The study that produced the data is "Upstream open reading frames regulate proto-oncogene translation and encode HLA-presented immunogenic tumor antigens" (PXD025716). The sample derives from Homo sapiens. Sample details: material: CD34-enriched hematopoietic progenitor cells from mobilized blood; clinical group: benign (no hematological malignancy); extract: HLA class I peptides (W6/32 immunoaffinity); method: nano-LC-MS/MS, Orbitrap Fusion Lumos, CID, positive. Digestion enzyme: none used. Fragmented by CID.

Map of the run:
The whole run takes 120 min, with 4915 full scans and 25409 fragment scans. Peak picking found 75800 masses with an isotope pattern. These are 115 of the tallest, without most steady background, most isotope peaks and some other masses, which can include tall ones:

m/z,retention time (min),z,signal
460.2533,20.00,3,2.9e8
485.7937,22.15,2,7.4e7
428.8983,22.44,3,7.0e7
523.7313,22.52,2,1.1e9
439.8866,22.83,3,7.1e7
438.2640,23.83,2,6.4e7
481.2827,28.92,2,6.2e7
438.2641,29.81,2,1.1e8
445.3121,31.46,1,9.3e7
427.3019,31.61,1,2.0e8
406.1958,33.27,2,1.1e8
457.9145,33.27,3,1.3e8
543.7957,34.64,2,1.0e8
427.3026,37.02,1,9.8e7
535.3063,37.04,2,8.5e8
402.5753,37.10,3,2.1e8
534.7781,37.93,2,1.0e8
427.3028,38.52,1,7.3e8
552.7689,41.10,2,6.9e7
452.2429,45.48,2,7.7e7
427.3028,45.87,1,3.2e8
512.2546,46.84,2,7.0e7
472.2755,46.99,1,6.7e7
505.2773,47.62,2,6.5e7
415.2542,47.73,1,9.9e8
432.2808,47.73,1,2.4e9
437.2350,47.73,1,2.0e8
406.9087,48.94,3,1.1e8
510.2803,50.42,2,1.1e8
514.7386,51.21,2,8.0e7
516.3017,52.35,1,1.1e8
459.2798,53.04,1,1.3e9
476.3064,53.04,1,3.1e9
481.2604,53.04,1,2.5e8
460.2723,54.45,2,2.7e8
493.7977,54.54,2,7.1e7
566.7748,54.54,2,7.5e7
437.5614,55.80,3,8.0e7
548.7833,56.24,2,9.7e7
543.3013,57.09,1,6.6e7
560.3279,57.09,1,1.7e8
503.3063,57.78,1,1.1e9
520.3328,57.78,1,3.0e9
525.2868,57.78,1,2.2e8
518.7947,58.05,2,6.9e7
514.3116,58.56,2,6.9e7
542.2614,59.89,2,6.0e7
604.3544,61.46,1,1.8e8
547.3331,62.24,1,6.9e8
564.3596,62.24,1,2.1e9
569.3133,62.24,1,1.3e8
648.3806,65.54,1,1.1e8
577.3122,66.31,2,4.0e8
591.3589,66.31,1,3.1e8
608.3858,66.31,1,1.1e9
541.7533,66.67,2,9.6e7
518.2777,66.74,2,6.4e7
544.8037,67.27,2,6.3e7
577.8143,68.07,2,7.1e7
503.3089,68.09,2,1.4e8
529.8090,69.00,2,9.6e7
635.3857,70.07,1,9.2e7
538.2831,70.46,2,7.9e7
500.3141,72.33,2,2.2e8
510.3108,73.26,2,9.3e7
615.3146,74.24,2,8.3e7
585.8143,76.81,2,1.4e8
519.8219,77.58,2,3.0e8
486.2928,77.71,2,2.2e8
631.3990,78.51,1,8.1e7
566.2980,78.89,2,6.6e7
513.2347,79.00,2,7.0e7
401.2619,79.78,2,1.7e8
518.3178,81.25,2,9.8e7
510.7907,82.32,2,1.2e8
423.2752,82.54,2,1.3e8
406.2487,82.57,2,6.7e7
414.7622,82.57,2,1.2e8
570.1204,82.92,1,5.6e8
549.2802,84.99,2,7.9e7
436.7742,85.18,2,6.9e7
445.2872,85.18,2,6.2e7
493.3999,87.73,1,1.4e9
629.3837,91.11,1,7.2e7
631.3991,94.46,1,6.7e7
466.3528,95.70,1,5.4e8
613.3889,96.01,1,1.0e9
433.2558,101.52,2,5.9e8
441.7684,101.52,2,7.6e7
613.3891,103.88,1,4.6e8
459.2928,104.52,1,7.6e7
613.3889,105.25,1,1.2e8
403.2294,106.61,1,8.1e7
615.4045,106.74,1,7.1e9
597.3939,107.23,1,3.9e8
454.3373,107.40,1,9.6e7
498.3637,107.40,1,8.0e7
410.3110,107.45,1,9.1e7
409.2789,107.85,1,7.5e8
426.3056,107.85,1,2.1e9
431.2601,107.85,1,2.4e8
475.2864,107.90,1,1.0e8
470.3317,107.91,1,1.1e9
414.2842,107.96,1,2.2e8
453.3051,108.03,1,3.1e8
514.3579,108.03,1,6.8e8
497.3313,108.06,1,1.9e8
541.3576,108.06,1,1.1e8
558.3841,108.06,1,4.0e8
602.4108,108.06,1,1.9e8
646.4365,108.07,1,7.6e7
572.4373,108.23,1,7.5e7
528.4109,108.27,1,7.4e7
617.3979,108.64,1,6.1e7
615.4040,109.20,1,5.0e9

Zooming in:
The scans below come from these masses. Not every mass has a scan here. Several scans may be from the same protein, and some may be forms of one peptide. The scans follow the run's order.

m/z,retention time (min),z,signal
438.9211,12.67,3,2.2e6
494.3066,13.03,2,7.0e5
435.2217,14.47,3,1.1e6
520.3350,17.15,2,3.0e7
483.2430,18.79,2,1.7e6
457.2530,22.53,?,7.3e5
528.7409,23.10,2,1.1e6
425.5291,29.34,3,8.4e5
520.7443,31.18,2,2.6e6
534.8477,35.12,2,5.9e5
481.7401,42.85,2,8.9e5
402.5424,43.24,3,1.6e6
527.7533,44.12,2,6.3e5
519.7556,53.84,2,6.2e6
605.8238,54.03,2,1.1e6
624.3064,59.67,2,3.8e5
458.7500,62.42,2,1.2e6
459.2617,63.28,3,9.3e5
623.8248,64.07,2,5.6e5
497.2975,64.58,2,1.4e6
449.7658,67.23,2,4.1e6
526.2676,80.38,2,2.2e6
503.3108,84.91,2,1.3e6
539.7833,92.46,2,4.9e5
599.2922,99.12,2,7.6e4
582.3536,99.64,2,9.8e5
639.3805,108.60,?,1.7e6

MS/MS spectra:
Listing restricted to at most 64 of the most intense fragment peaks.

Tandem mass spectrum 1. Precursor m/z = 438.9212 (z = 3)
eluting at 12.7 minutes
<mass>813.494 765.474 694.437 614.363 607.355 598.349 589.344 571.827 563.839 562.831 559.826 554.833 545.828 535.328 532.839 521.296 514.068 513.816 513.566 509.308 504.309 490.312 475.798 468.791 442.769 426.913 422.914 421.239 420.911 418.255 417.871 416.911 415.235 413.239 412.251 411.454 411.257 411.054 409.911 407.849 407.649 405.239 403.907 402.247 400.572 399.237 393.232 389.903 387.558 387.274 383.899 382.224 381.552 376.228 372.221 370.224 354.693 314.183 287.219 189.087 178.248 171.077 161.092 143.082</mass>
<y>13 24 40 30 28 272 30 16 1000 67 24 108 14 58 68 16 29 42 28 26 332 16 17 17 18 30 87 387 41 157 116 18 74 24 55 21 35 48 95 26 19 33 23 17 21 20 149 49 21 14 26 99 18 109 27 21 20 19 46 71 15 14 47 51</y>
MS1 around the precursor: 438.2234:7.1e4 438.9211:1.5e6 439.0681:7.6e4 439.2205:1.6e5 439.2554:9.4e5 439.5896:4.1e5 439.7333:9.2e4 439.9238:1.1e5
Fragment matches: no ion series assigned
Assignment: no peptide assigned

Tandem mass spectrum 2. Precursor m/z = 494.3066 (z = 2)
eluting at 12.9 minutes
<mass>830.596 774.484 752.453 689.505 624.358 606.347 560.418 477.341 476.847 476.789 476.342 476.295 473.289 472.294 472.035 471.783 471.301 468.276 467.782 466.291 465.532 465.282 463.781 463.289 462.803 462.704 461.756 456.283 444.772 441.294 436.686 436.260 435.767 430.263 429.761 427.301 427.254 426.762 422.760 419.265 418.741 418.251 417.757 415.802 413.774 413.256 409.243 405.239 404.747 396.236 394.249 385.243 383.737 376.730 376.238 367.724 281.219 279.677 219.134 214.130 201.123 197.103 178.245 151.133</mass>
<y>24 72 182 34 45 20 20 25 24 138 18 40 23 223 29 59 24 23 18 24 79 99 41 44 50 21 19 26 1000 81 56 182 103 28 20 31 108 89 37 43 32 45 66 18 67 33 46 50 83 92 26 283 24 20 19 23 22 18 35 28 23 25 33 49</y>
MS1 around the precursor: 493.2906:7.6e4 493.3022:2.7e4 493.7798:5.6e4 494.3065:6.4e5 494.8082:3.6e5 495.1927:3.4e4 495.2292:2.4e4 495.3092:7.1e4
Fragment matches:
m/z 219.134: y2 +TV
m/z 774.484: y7
m/z 214.130: b2 +GR
m/z 385.243: b7^2
m/z 435.767: b8^2 +T
m/z 201.123: y2-H2O
m/z 430.263: y4-H2O
m/z 197.103: b2-NH3
m/z 466.291: b4-NH3
m/z 624.358: b6-NH3
m/z 752.453: b7-NH3
m/z 376.238: b7-H2O^2
m/z 376.730: b7-NH3^2
m/z 426.762: b8-H2O^2
m/z 427.254: b8-NH3^2
Assignment: GRLRGTKTV - 0.90
From: Large ribosomal subunit protein uL2 (RPL8, P62917)

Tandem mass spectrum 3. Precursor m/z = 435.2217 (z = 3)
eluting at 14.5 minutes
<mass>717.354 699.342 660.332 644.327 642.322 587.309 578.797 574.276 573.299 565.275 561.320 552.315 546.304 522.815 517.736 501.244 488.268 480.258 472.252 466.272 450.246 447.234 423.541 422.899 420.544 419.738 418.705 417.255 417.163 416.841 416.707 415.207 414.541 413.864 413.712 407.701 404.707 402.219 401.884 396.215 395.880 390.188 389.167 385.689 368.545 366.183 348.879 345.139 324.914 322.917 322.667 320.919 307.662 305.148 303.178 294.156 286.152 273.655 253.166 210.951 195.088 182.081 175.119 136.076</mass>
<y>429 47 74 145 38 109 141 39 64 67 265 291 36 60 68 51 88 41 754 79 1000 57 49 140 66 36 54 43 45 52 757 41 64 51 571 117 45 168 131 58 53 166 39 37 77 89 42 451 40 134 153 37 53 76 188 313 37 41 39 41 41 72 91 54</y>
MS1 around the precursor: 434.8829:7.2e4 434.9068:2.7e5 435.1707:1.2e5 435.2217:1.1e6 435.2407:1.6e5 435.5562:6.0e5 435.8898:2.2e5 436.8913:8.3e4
Fragment matches:
m/z 175.119: y1 +R
m/z 303.178: y2 +Q
m/z 450.246: y3 +F
m/z 587.309: y4 +H
m/z 294.156: y4^2
m/z 644.327: y5 +G
m/z 322.667: y5^2
m/z 366.183: y6^2 +S
m/z 416.707: y7^2 +T
m/z 517.736: y9^2 +SD
m/z 472.252: b4
m/z 573.299: b5 +T
m/z 660.332: b6 +S
m/z 717.354: b7 +G
m/z 501.244: b9^2 +HF
m/z 565.275: b10^2 +Q
m/z 286.152: y2-NH3
m/z 407.701: y7-H2O^2
m/z 253.166: b2-NH3
m/z 642.322: b6-H2O
m/z 699.342: b7-H2O
m/z 418.705: b8-H2O^2
m/z 195.088: GH internal
Assignment: IRSDTSGHFQR - 0.99
From: Annexin A11 (ANXA11, P50995)

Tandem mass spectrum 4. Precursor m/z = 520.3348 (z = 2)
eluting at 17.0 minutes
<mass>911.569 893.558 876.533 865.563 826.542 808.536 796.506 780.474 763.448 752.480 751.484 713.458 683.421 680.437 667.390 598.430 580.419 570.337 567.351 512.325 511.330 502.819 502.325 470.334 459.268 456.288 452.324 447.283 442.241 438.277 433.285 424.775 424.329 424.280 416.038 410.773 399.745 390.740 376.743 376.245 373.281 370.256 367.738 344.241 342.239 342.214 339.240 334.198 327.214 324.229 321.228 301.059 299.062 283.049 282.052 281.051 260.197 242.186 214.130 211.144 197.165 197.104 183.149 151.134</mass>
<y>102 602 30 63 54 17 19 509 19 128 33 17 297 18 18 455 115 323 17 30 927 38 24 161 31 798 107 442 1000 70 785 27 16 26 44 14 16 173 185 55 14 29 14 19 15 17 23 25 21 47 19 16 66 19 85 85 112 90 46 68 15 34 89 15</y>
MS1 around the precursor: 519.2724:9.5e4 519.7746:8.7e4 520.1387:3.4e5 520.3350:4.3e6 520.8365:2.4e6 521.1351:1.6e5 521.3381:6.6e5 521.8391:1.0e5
Fragment matches:
m/z 260.197: y2 +LK
m/z 373.281: y3 +I
m/z 470.334: y4 +P
m/z 598.430: y5 +K
m/z 713.458: y6 +D
m/z 826.542: y7 +I
m/z 214.130: b2 +GR
m/z 327.214: b3 +I
m/z 442.241: b4 +D
m/z 570.337: b5 +K
m/z 667.390: b6 +P
m/z 334.198: b6^2
m/z 780.474: b7 +I
m/z 390.740: b7^2
m/z 893.558: b8 +L
m/z 447.283: b8^2
m/z 242.186: y2-H2O
m/z 452.324: y4-H2O
m/z 808.536: y7-H2O
m/z 197.104: b2-NH3
m/z 763.448: b7-NH3
m/z 876.533: b8-NH3
m/z 438.277: b8-H2O^2
m/z 752.480: a7
m/z 865.563: a8
m/z 511.330: p-H2O^2
m/z 183.149: PI-CO internal
m/z 211.144: PI internal
m/z 324.229: PIL internal
m/z 339.240: KPI internal
Assignment: GRIDKPILK - 0.99
From: Large ribosomal subunit protein uL2 (RPL8, P62917)

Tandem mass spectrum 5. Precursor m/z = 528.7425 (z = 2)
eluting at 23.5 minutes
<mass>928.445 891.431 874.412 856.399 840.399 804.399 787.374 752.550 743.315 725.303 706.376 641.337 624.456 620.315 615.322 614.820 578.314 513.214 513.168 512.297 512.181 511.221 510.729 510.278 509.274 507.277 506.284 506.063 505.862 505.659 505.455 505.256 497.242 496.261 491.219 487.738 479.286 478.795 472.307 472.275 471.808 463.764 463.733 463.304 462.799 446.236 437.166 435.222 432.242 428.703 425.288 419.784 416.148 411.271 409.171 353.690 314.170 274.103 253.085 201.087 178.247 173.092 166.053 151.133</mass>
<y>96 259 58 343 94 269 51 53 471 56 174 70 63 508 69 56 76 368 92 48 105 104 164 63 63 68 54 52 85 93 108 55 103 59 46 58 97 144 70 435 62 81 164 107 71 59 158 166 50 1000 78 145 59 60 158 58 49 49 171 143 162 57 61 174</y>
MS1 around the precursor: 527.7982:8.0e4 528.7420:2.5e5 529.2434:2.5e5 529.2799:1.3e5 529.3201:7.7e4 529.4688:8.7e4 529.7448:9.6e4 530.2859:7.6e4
Fragment matches:
m/z 166.053: y1 +M(+15.99)
m/z 253.085: y2 +S
m/z 416.148: y3 +Y
m/z 743.315: y6 +GRN
m/z 856.399: y7 +I
m/z 428.703: y7^2
m/z 201.087: b2 +AE
m/z 314.170: b3 +I
m/z 641.337: b6 +GRN
m/z 804.399: b7 +Y
m/z 891.431: b8 +S
m/z 512.181: y4-H2O
m/z 513.168: y4-NH3
m/z 725.303: y6-H2O
m/z 787.374: b7-NH3
m/z 874.412: b8-NH3
m/z 173.092: a2
Assignment: AEIGRNYSM(+15.99) - 0.99
From: E3 SUMO-protein ligase PIAS1 (PIAS1, O75925)

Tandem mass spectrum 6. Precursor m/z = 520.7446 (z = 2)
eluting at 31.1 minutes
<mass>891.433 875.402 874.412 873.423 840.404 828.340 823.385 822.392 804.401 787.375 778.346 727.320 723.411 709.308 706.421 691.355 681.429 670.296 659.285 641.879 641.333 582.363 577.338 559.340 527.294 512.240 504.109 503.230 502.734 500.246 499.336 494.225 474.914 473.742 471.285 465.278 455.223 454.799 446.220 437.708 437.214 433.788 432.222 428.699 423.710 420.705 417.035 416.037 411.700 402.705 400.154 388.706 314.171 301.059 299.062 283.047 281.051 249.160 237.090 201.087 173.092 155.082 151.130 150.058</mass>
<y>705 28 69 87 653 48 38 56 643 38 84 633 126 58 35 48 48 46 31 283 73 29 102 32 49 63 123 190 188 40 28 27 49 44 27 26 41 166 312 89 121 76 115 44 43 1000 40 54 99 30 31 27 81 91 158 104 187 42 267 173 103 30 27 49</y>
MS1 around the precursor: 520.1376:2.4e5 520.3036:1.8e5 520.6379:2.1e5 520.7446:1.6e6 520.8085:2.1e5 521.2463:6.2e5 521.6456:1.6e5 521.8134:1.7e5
Compared with scan 5, this peptide measures about 16.00 Da lighter. Shared peaks include scan 5's b2, b3, b6, b7 and b8. Moved by the same mass: that scan's y1 to 150.058, y2 to 237.090, y3 to 400.154, y6 to 727.320, y7 to 840.404.
Fragment matches:
m/z 150.058: y1 +M
m/z 237.090: y2 +S
m/z 400.154: y3 +Y
m/z 670.296: y5 +RN
m/z 727.320: y6 +G
m/z 840.404: y7 +I
m/z 420.705: y7^2
m/z 201.087: b2 +AE
m/z 314.171: b3 +I
m/z 527.294: b5 +GR
m/z 641.333: b6 +N
m/z 804.401: b7 +Y
m/z 402.705: b7^2
m/z 891.433: b8 +S
m/z 446.220: b8^2
m/z 709.308: y6-H2O
m/z 822.392: y7-H2O
m/z 411.700: y7-H2O^2
m/z 787.375: b7-NH3
m/z 873.423: b8-H2O
m/z 874.412: b8-NH3
m/z 437.214: b8-H2O^2
m/z 437.708: b8-NH3^2
m/z 173.092: a2
Assignment: AEIGRNYSM - 0.99
From: E3 SUMO-protein ligase PIAS1 (PIAS1, O75925)

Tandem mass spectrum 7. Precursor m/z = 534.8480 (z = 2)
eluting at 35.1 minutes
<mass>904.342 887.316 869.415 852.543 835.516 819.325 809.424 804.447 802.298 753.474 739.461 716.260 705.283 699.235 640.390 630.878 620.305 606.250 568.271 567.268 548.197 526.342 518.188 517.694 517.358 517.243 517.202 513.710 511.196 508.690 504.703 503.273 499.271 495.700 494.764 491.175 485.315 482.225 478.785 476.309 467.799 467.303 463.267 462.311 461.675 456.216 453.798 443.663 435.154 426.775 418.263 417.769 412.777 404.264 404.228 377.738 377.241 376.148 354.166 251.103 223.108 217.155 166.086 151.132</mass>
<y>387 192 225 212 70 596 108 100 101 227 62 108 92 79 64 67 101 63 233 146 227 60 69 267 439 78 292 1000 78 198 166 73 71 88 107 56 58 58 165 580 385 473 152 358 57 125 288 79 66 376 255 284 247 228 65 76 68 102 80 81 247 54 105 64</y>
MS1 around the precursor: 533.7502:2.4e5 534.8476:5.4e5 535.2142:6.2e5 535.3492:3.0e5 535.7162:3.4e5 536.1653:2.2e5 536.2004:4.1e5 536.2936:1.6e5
Fragment matches:
m/z 217.155: y2 +VV
m/z 640.390: b5
m/z 753.474: b6 +I
m/z 377.241: b6^2
m/z 852.543: b7 +V
m/z 426.775: b7^2
m/z 476.309: b8^2 +V
m/z 462.311: y8-NH3^2
m/z 835.516: b7-NH3
m/z 417.769: b7-H2O^2
m/z 418.263: b7-NH3^2
m/z 467.303: b8-H2O^2
m/z 467.799: b8-NH3^2
Assignment: QRNKLIVVV - 0.95
From: Extended synaptotagmin-2 (ESYT2, A0FGR8)

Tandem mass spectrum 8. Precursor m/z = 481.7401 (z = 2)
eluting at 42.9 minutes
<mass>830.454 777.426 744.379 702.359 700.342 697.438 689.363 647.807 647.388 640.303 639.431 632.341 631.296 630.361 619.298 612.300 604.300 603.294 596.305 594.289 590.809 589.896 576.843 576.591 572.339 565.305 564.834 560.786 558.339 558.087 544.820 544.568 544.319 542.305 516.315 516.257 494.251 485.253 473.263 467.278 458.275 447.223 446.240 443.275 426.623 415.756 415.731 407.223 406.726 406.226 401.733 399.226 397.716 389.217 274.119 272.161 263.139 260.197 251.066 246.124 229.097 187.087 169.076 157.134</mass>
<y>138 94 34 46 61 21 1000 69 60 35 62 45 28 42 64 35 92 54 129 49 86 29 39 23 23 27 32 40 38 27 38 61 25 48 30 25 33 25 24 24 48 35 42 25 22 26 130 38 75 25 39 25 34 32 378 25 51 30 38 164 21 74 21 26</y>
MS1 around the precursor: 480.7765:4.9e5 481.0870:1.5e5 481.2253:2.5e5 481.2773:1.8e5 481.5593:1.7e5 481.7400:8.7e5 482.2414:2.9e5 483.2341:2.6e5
Fragment matches:
m/z 263.139: y2 +PF
m/z 447.223: y4 +PS
m/z 632.341: y6 +GK
m/z 689.363: y7 +G
m/z 274.119: b2 +SW
m/z 516.257: b5 +GGK
m/z 700.342: b7 +PS
m/z 246.124: a2
Assignment: SWGGKPSPF - 0.99
From: Replication factor C subunit 1 (RFC1, P35251)
Probably co-isolated: ALFNGAQKL, charge 2, m/z 481.28; its peaks: y2 260.197, b4 446.240, y5 516.315, y6 630.361, b7 702.359, y7 777.426, b8 830.454

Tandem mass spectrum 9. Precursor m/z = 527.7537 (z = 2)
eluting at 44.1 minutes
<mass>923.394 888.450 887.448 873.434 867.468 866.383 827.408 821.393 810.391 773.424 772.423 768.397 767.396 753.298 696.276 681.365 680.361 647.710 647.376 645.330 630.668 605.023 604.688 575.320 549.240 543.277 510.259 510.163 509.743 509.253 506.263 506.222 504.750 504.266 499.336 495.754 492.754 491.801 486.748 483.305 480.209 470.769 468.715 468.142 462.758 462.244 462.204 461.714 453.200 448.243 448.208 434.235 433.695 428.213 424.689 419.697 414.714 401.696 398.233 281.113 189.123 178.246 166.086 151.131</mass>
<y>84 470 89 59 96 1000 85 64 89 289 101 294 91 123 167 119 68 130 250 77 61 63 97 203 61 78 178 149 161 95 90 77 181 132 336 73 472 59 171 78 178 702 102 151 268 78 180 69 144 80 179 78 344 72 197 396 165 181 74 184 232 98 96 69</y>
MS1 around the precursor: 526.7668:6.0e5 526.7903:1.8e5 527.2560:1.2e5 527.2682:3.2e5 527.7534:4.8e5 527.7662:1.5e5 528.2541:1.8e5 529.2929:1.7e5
Fragment matches:
m/z 189.123: y2 +GL
m/z 506.263: y5 +M(+15.99)GI
m/z 549.240: b5
m/z 696.276: b6 +M(+15.99)
m/z 753.298: b7 +G
m/z 866.383: b8 +I
m/z 433.695: b8^2
m/z 923.394: b9 +G
m/z 462.204: b9^2
m/z 424.689: b8-H2O^2
m/z 453.200: b9-H2O^2
m/z 495.754: p-CH4SO^2
Assignment: GRDGYM(+15.99)GIGL - 0.99
From: Ran-binding protein 9 (RANBP9, Q96S59) (or a close relative)
Probably co-isolated: GEVSGLTKDF, charge 2, m/z 526.77; its peaks: y1 166.086, y2 281.113, y4 510.259, b6 543.277, y6 680.361, y7 767.396, b8 772.423, b9 887.448

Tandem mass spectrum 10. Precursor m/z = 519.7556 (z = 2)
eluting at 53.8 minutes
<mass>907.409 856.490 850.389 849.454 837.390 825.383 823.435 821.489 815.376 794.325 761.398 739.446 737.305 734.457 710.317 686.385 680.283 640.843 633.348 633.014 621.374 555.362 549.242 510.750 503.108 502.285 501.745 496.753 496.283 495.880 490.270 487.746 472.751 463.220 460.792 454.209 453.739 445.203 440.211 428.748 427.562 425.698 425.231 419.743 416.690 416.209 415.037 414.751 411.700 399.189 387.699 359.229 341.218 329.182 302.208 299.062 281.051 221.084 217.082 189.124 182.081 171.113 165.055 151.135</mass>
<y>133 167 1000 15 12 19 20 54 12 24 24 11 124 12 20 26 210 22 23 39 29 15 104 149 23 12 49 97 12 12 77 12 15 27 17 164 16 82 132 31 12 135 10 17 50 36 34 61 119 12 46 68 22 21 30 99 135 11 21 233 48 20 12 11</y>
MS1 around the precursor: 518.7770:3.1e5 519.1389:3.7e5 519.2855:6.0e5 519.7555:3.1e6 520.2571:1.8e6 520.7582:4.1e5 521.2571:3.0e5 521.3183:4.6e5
Relative to scan 9, the neutral mass is about 16.00 Da lighter. Recurring here: scan 9's b5 and y2. Moved by the same mass, divided by the ion's charge: scan 9's b6 to 680.283, b7 to 737.305, b8 to 850.389, b8^2 to 425.698, b9 to 907.409.
Fragment matches:
m/z 189.124: y2 +GL
m/z 302.208: y3 +I
m/z 359.229: y4 +G
m/z 490.270: y5 +M
m/z 825.383: y8 +DGY
m/z 549.242: b5
m/z 680.283: b6 +M
m/z 737.305: b7 +G
m/z 850.389: b8 +I
m/z 425.698: b8^2
m/z 907.409: b9 +G
m/z 454.209: b9^2
m/z 171.113: y2-H2O
m/z 341.218: y4-H2O
m/z 416.690: b8-H2O^2
m/z 445.203: b9-H2O^2
m/z 510.750: p-H2O^2
Assignment: GRDGYMGIGL - 0.99
From: Ran-binding protein 9 (RANBP9, Q96S59) (or a close relative)

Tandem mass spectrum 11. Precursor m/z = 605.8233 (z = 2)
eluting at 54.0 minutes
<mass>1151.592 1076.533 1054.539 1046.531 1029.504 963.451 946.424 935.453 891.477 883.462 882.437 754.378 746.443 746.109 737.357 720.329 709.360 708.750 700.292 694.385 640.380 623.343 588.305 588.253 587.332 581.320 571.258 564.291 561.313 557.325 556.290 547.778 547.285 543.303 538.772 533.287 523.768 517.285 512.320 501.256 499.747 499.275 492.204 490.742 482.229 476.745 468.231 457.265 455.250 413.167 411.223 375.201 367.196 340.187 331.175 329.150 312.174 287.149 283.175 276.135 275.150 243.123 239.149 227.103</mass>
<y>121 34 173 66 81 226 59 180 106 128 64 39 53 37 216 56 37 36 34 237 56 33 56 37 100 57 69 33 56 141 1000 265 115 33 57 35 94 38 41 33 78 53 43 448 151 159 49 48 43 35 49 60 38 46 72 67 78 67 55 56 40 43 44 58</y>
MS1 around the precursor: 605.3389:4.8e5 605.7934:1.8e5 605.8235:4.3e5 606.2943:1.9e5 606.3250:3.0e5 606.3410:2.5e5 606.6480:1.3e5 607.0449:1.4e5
Fragment matches:
m/z 457.265: y4
m/z 588.305: y5 +M
m/z 891.477: y7 +FR
m/z 1054.539: y8 +Y
m/z 623.343: b4
m/z 312.174: b4^2
m/z 754.378: b5 +M
m/z 490.742: b7^2 +PE
m/z 547.285: b8^2 +L
m/z 737.357: b5-NH3
m/z 963.451: b7-NH3
m/z 482.229: b7-NH3^2
m/z 1076.533: b8-NH3
m/z 538.772: b8-NH3^2
m/z 340.187: PEL internal
Assignment: RYFRMPELV - 0.99
From: Long-chain-fatty-acid--CoA ligase 1 (ACSL1, P33121)

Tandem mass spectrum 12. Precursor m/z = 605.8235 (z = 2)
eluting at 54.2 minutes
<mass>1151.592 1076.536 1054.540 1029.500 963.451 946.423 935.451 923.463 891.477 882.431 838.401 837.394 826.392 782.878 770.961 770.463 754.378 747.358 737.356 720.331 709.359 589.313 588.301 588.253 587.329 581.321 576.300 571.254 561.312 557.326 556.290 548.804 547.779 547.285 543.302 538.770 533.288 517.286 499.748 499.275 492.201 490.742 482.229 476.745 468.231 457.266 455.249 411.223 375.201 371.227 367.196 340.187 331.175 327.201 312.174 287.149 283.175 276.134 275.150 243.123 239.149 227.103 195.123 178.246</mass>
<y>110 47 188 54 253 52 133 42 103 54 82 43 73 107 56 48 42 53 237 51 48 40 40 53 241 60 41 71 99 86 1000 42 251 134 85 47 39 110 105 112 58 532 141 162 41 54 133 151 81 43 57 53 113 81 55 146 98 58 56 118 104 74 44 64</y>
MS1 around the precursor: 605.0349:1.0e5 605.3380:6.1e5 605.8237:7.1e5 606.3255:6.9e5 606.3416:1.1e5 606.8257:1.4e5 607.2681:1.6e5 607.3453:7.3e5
Same precursor as scan 11 and at about the same time. Shared peaks include that scan's b4^2, b5, b7^2, b8^2, y4, y5, y7 and y8.
Fragment matches:
m/z 457.266: y4
m/z 588.301: y5 +M
m/z 891.477: y7 +FR
m/z 1054.540: y8 +Y
m/z 312.174: b4^2
m/z 754.378: b5 +M
m/z 490.742: b7^2 +PE
m/z 547.285: b8^2 +L
m/z 737.356: b5-NH3
m/z 963.451: b7-NH3
m/z 482.229: b7-NH3^2
m/z 1076.536: b8-NH3
m/z 538.770: b8-NH3^2
m/z 340.187: PEL internal
Assignment: RYFRMPELV - 0.99
From: Long-chain-fatty-acid--CoA ligase 1 (ACSL1, P33121)

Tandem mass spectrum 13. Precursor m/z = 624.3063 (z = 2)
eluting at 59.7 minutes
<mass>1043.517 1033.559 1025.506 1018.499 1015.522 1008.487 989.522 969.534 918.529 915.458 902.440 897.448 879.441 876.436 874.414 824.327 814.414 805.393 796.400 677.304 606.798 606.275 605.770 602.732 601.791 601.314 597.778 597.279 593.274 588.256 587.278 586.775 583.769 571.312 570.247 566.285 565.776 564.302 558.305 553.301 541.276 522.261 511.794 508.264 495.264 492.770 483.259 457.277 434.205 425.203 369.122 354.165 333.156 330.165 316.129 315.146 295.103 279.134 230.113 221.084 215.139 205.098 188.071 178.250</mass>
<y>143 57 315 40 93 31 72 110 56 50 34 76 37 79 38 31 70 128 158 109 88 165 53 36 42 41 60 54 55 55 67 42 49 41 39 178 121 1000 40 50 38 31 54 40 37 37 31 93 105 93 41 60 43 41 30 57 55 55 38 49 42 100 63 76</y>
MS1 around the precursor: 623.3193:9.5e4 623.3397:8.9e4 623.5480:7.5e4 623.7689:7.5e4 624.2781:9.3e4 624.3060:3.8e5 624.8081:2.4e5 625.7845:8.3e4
Fragment matches:
m/z 205.098: y1 +W
m/z 333.156: y2 +Q
m/z 434.205: y3 +T
m/z 677.304: y5 +GW
m/z 805.393: y6 +K
m/z 876.436: y7 +A
m/z 989.522: y8 +L
m/z 495.264: y8^2
m/z 571.312: b5
m/z 814.414: b7 +GW
m/z 915.458: b8 +T
m/z 1043.517: b9 +Q
m/z 522.261: b9^2
m/z 315.146: y2-H2O
m/z 316.129: y2-NH3
m/z 354.165: b3-H2O
m/z 425.203: b4-H2O
m/z 553.301: b5-H2O
m/z 796.400: b7-H2O
m/z 897.448: b8-H2O
m/z 1025.506: b9-H2O
m/z 1015.522: a9
Assignment: EELAKGWTQW - 0.99
From: Extended synaptotagmin-2 (ESYT2, A0FGR8)

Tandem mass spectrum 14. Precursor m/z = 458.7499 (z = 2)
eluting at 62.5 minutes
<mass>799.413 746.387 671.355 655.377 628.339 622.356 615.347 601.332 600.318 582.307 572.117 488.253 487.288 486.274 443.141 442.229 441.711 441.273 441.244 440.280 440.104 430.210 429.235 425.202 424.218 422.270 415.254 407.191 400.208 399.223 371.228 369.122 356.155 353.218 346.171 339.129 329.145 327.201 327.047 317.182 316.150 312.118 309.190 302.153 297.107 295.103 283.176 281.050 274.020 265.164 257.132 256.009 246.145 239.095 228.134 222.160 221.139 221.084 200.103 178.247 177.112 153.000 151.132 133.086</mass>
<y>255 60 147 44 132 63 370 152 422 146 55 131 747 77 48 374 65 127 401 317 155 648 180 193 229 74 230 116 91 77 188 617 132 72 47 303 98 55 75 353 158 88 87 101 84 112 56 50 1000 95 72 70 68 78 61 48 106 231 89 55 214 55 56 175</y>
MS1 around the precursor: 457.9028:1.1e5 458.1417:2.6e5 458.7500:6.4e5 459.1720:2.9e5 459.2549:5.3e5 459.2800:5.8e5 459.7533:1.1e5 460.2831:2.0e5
Fragment matches:
m/z 246.145: y2 +QV
m/z 317.182: y3 +A
m/z 487.288: y5 +GI
m/z 615.347: y7 +GA
m/z 746.387: y8 +M
m/z 302.153: b3 +GLM
m/z 430.210: b5 +GA
m/z 600.318: b7 +GI
m/z 671.355: b8 +A
m/z 799.413: b9 +Q
m/z 228.134: y2-H2O
m/z 582.307: b7-H2O
Assignment: GLMGAGIAQV - 0.99
From: Trifunctional enzyme subunit alpha, mitochondrial (HADHA, P40939) (or a close relative)

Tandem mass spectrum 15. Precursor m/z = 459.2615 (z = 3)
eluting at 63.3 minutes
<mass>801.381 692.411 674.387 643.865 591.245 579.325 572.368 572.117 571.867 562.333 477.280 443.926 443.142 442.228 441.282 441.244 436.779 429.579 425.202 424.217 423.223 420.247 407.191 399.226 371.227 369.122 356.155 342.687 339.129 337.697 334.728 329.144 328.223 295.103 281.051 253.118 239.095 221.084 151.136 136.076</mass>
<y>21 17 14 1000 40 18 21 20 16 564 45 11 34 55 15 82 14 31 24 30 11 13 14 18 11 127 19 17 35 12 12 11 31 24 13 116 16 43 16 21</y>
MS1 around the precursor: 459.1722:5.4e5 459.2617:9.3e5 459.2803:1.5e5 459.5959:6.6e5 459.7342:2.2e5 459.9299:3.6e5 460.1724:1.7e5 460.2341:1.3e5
Fragment matches:
m/z 253.118: y2 +YA
m/z 423.223: y4 +GI
m/z 579.325: y5 +R
m/z 692.411: y6 +L
m/z 342.687: b6^2
m/z 399.226: b7^2 +L
m/z 477.280: b8^2 +R
m/z 562.333: b10^2 +GI
m/z 643.865: b11^2 +Y
m/z 136.076: Imm-Y
Assignment: GLREDLLRGIYA - 0.90
From: Eukaryotic initiation factor 4A-III (EIF4A3, P38919)

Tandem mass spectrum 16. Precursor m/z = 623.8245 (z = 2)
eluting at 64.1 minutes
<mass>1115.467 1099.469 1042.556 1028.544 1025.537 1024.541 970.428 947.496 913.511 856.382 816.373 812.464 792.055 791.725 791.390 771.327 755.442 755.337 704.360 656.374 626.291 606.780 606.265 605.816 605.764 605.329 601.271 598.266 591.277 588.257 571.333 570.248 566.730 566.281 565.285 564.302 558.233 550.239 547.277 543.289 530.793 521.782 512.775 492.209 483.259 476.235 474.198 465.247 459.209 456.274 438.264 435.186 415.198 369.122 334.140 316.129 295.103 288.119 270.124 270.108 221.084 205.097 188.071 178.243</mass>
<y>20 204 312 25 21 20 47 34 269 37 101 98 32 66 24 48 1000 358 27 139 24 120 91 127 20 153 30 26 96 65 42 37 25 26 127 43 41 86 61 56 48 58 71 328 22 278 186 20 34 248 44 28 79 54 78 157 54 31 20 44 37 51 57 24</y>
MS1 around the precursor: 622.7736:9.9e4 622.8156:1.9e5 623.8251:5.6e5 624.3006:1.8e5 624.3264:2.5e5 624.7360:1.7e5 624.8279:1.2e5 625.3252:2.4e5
Fragment matches:
m/z 205.097: y1 +W
m/z 334.140: y2 +E
m/z 435.186: y3 +T
m/z 492.209: y4 +G
m/z 591.277: y5 +V
m/z 704.360: y6 +L
m/z 947.496: y8 +SR
m/z 530.793: y9^2 +L
m/z 543.289: b5
m/z 656.374: b6 +L
m/z 755.442: b7 +V
m/z 812.464: b8 +G
m/z 913.511: b9 +T
m/z 1042.556: b10 +E
m/z 521.782: b10^2
m/z 316.129: y2-H2O
m/z 474.198: y4-H2O
m/z 465.247: y8-H2O^2
m/z 1024.541: b10-H2O
m/z 512.775: b10-H2O^2
m/z 270.108: GTE-H2O internal
m/z 288.119: GTE internal
m/z 1025.537: b10-H2O+i
Assignment: GELSRLVGTEW - 0.99
From: Protein polybromo-1 (PBRM1, Q86U86)

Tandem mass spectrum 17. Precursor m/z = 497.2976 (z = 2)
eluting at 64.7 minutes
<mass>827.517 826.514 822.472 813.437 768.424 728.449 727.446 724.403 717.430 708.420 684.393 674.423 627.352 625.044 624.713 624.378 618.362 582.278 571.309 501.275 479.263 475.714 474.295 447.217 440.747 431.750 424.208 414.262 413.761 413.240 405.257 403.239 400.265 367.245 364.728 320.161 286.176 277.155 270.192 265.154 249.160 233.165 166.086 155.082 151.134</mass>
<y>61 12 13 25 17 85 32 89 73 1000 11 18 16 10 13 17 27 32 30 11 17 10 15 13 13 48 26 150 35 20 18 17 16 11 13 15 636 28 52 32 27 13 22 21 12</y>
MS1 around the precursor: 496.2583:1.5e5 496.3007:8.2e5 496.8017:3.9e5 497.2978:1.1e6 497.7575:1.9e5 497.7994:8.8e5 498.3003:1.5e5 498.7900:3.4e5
Fragment matches:
m/z 286.176: y3 +PGL
m/z 627.352: y6 +PPF
m/z 724.403: y7 +P
m/z 270.192: b2 +RL
m/z 367.245: b3 +P
m/z 708.420: b6 +PPF
m/z 403.239: b7^2 +P
m/z 431.750: b8^2 +G
m/z 155.082: PG internal
Assignment: RLPPPFPGL - 0.99
From: Sorting nexin-1 (SNX1, Q13596)

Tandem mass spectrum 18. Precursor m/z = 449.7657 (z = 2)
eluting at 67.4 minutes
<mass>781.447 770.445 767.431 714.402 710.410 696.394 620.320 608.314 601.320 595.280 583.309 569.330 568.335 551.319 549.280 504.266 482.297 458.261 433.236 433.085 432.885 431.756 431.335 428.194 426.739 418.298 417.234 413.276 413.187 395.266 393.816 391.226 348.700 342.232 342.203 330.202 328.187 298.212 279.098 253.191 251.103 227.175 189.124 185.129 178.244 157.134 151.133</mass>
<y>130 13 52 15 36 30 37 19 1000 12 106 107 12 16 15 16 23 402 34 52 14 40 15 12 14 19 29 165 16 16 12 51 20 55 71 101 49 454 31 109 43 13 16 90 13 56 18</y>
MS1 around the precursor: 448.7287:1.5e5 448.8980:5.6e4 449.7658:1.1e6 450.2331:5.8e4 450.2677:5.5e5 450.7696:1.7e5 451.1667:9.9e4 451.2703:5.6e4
Fragment matches:
m/z 330.202: y3 +PTL
m/z 417.234: y4 +S
m/z 504.266: y5 +S
m/z 601.320: y6 +P
m/z 714.402: y7 +L
m/z 185.129: b2 +AL
m/z 298.212: b3 +L
m/z 395.266: b4 +P
m/z 482.297: b5 +S
m/z 569.330: b6 +S
m/z 767.431: b8 +PT
m/z 583.309: y6-H2O
m/z 696.394: y7-H2O
m/z 551.319: b6-H2O
m/z 157.134: a2
Assignment: ALLPSSPTL - 0.99
From: Transcription factor IIIB 90 kDa subunit (BRF1, Q92994)
Probably co-isolated: LLDVPTAAV, charge 2, m/z 449.77; its peaks: y2 189.124, b2 227.175, b3 342.203, y5 458.261, b7 710.410, b8 781.447

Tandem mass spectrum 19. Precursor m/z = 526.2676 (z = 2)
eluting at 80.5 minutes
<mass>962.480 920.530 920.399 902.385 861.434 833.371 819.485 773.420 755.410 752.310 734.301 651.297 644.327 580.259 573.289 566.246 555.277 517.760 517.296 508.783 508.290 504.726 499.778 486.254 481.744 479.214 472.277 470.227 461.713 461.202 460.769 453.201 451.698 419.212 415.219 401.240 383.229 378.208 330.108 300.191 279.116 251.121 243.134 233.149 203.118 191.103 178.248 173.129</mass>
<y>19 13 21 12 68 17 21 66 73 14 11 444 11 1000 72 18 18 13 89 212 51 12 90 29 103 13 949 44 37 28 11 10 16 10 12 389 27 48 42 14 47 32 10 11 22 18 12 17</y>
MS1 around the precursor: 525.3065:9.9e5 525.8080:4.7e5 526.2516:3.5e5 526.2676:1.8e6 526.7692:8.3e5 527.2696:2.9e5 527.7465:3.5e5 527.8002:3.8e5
Fragment matches:
m/z 191.103: y2 +TA
m/z 401.240: y4 +PL
m/z 472.277: y5 +A
m/z 773.420: y8 +PGF
m/z 279.116: b2 +FM
m/z 580.259: b5 +PGF
m/z 651.297: b6 +A
m/z 861.434: b8 +PL
m/z 962.480: b9 +T
m/z 383.229: y4-H2O
m/z 755.410: y8-H2O
m/z 251.121: a2
m/z 517.760: p-NH3^2
Assignment: FMPGFAPLTA - 0.99
From: Tubulin beta-3 chain (TUBB3, Q13509) (or a close relative)

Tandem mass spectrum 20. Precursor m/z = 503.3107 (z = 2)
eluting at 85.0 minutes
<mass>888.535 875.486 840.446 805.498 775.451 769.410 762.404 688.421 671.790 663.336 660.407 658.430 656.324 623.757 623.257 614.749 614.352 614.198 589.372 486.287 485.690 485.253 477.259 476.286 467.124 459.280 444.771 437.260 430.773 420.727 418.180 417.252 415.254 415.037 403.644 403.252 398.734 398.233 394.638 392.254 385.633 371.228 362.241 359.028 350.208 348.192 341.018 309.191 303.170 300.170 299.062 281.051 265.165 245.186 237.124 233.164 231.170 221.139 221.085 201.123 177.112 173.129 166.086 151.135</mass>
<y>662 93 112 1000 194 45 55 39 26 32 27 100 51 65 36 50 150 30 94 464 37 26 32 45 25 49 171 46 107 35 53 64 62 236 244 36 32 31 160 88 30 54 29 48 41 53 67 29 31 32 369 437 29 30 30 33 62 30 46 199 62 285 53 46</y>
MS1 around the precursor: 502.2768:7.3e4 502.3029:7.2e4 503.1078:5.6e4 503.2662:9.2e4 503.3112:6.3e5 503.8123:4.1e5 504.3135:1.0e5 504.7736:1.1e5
Fragment matches:
m/z 231.170: y2 +LV
m/z 417.252: y3 +W
m/z 658.430: y5 +KI
m/z 805.498: y6 +F
m/z 403.252: y6^2
m/z 201.123: b2 +SL
m/z 348.192: b3 +F
m/z 476.286: b4 +K
m/z 589.372: b5 +I
m/z 775.451: b6 +W
m/z 888.535: b7 +L
m/z 444.771: b7^2
m/z 173.129: a2
m/z 300.170: IW internal
Assignment: SLFKIWLV - 0.99
From: Kelch domain-containing protein 10 (KLHDC10, Q6PID8)
Probably co-isolated: EEIGNILAF, charge 2, m/z 503.26; its peaks: y1 166.086, y2 237.124, y3 350.208, b6 656.324, b7 769.410, b8 840.446

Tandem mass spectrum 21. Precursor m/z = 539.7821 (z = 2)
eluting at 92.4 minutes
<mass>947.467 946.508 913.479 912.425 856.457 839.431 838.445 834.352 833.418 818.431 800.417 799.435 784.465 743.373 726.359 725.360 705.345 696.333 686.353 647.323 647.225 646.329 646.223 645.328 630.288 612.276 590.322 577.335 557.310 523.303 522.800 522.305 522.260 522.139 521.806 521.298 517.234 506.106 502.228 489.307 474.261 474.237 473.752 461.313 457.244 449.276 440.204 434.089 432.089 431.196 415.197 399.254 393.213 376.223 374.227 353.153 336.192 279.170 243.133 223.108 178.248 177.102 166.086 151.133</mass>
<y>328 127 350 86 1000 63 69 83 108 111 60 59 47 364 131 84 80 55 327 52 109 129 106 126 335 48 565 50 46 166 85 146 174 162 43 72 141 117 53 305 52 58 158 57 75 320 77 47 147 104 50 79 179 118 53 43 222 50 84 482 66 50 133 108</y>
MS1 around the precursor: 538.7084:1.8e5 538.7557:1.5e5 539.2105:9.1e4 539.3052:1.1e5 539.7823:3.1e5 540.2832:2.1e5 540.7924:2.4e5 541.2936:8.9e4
Fragment matches:
m/z 166.086: y1 +F
m/z 223.108: y2 +G
m/z 336.192: y3 +L
m/z 449.276: y4 +L
m/z 577.335: y5 +Q
m/z 415.197: b3 +IWD
m/z 502.228: b4 +S
m/z 630.288: b5 +Q
m/z 743.373: b6 +L
m/z 856.457: b7 +L
m/z 913.479: b8 +G
m/z 947.467: y8-H2O
m/z 612.276: b5-H2O
m/z 725.360: b6-H2O
m/z 838.445: b7-H2O
m/z 839.431: b7-NH3
m/z 474.237: a4
Assignment: IWDSQLLGF - 0.95; LWDQSILGF - 0.05
The fragments do not clearly separate these candidates.
From: Maltase-glucoamylase (MGAM, O43451)

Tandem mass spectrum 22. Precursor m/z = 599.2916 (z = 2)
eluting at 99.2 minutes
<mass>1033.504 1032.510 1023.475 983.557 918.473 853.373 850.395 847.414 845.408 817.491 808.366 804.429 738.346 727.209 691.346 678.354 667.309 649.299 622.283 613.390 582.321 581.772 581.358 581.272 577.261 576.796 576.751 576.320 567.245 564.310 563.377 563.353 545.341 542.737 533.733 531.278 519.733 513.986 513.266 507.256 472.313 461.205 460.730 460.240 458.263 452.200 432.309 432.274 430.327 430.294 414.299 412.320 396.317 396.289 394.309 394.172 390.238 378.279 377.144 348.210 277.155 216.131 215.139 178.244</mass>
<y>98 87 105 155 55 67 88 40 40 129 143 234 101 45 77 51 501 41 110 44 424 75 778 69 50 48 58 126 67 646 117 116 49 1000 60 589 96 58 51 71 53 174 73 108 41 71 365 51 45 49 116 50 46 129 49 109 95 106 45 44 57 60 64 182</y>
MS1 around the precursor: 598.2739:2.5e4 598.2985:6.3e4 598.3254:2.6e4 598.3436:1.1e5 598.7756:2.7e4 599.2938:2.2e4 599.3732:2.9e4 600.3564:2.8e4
Fragment matches:
m/z 460.240: y5
m/z 531.278: y6 +A
m/z 850.395: y9 +DGF
m/z 667.309: b6
m/z 738.346: b7 +A
m/z 853.373: b8 +D
m/z 1023.475: b10 +GL
m/z 513.266: y6-H2O
m/z 649.299: b6-H2O
Assignment: SLFDGFADGLGV - 0.99
From: E3 ubiquitin-protein ligase Praja-2 (PJA2, O43164) (or a close relative)
Probably co-isolated: IYIWDLNNF, charge 2, m/z 599.30; its peaks: b2 277.155, b3 390.238, y3 394.172, y4 507.256, b4 576.320, y5 622.283, b5 691.346, b6 804.429, y6 808.366, b7 918.473, b8 1032.510

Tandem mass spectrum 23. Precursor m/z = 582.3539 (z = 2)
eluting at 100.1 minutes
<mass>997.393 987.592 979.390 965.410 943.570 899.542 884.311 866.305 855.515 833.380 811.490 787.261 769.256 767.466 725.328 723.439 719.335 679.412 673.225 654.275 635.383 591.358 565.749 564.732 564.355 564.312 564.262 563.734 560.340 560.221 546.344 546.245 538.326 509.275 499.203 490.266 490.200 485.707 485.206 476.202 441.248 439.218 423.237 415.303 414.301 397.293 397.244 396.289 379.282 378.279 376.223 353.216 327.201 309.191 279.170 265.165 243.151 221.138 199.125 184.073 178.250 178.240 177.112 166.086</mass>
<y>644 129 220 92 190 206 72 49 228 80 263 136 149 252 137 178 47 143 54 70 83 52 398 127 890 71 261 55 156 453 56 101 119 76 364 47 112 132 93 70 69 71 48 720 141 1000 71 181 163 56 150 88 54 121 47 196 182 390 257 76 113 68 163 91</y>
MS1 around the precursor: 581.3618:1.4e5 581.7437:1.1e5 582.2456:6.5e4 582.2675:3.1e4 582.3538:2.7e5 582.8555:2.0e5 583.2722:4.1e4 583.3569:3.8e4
Fragment matches: no ion series assigned
Assignment: unidentified

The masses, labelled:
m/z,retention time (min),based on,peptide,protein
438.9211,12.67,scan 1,unlabelled,-
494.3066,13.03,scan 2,GRLRGTKTV,RPL8
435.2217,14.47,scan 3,IRSDTSGHFQR,ANXA11
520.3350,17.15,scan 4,GRIDKPILK,RPL8
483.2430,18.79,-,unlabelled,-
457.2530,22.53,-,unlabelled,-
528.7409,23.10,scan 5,AEIGRNYSM(+15.99),PIAS1
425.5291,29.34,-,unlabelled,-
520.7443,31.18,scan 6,AEIGRNYSM,PIAS1
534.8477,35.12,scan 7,QRNKLIVVV,ESYT2
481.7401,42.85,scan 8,SWGGKPSPF,RFC1
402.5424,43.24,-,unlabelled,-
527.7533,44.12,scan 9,GRDGYM(+15.99)GIGL,RANBP9 (or a close relative)
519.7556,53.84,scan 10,GRDGYMGIGL,RANBP9 (or a close relative)
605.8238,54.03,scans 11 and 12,RYFRMPELV,ACSL1
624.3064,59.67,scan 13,EELAKGWTQW,ESYT2
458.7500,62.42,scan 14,GLMGAGIAQV,HADHA (or a close relative)
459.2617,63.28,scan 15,GLREDLLRGIYA,EIF4A3
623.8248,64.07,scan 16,GELSRLVGTEW,PBRM1
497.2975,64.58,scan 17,RLPPPFPGL,SNX1
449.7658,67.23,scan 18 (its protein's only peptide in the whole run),ALLPSSPTL,BRF1 (rests on one peptide)
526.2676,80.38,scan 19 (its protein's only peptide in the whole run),FMPGFAPLTA,TUBB3 (or a close relative) (rests on one peptide)
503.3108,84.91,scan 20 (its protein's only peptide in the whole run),SLFKIWLV,KLHDC10 (rests on one peptide)
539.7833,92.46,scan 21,IWDSQLLGF,MGAM
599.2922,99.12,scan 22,SLFDGFADGLGV,PJA2 (or a close relative)
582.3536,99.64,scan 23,unlabelled,-
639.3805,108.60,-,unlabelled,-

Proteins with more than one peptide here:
- Scans 2 and 4: 2 peptides of Large ribosomal subunit protein uL2 (RPL8, P62917). These scans cover residues 173-181 and 244-252 of its 257 residues.
- Scans 7 and 13: 2 peptides of Extended synaptotagmin-2 (ESYT2, A0FGR8). These scans cover residues 799-807 and 898-907 of its 921 residues.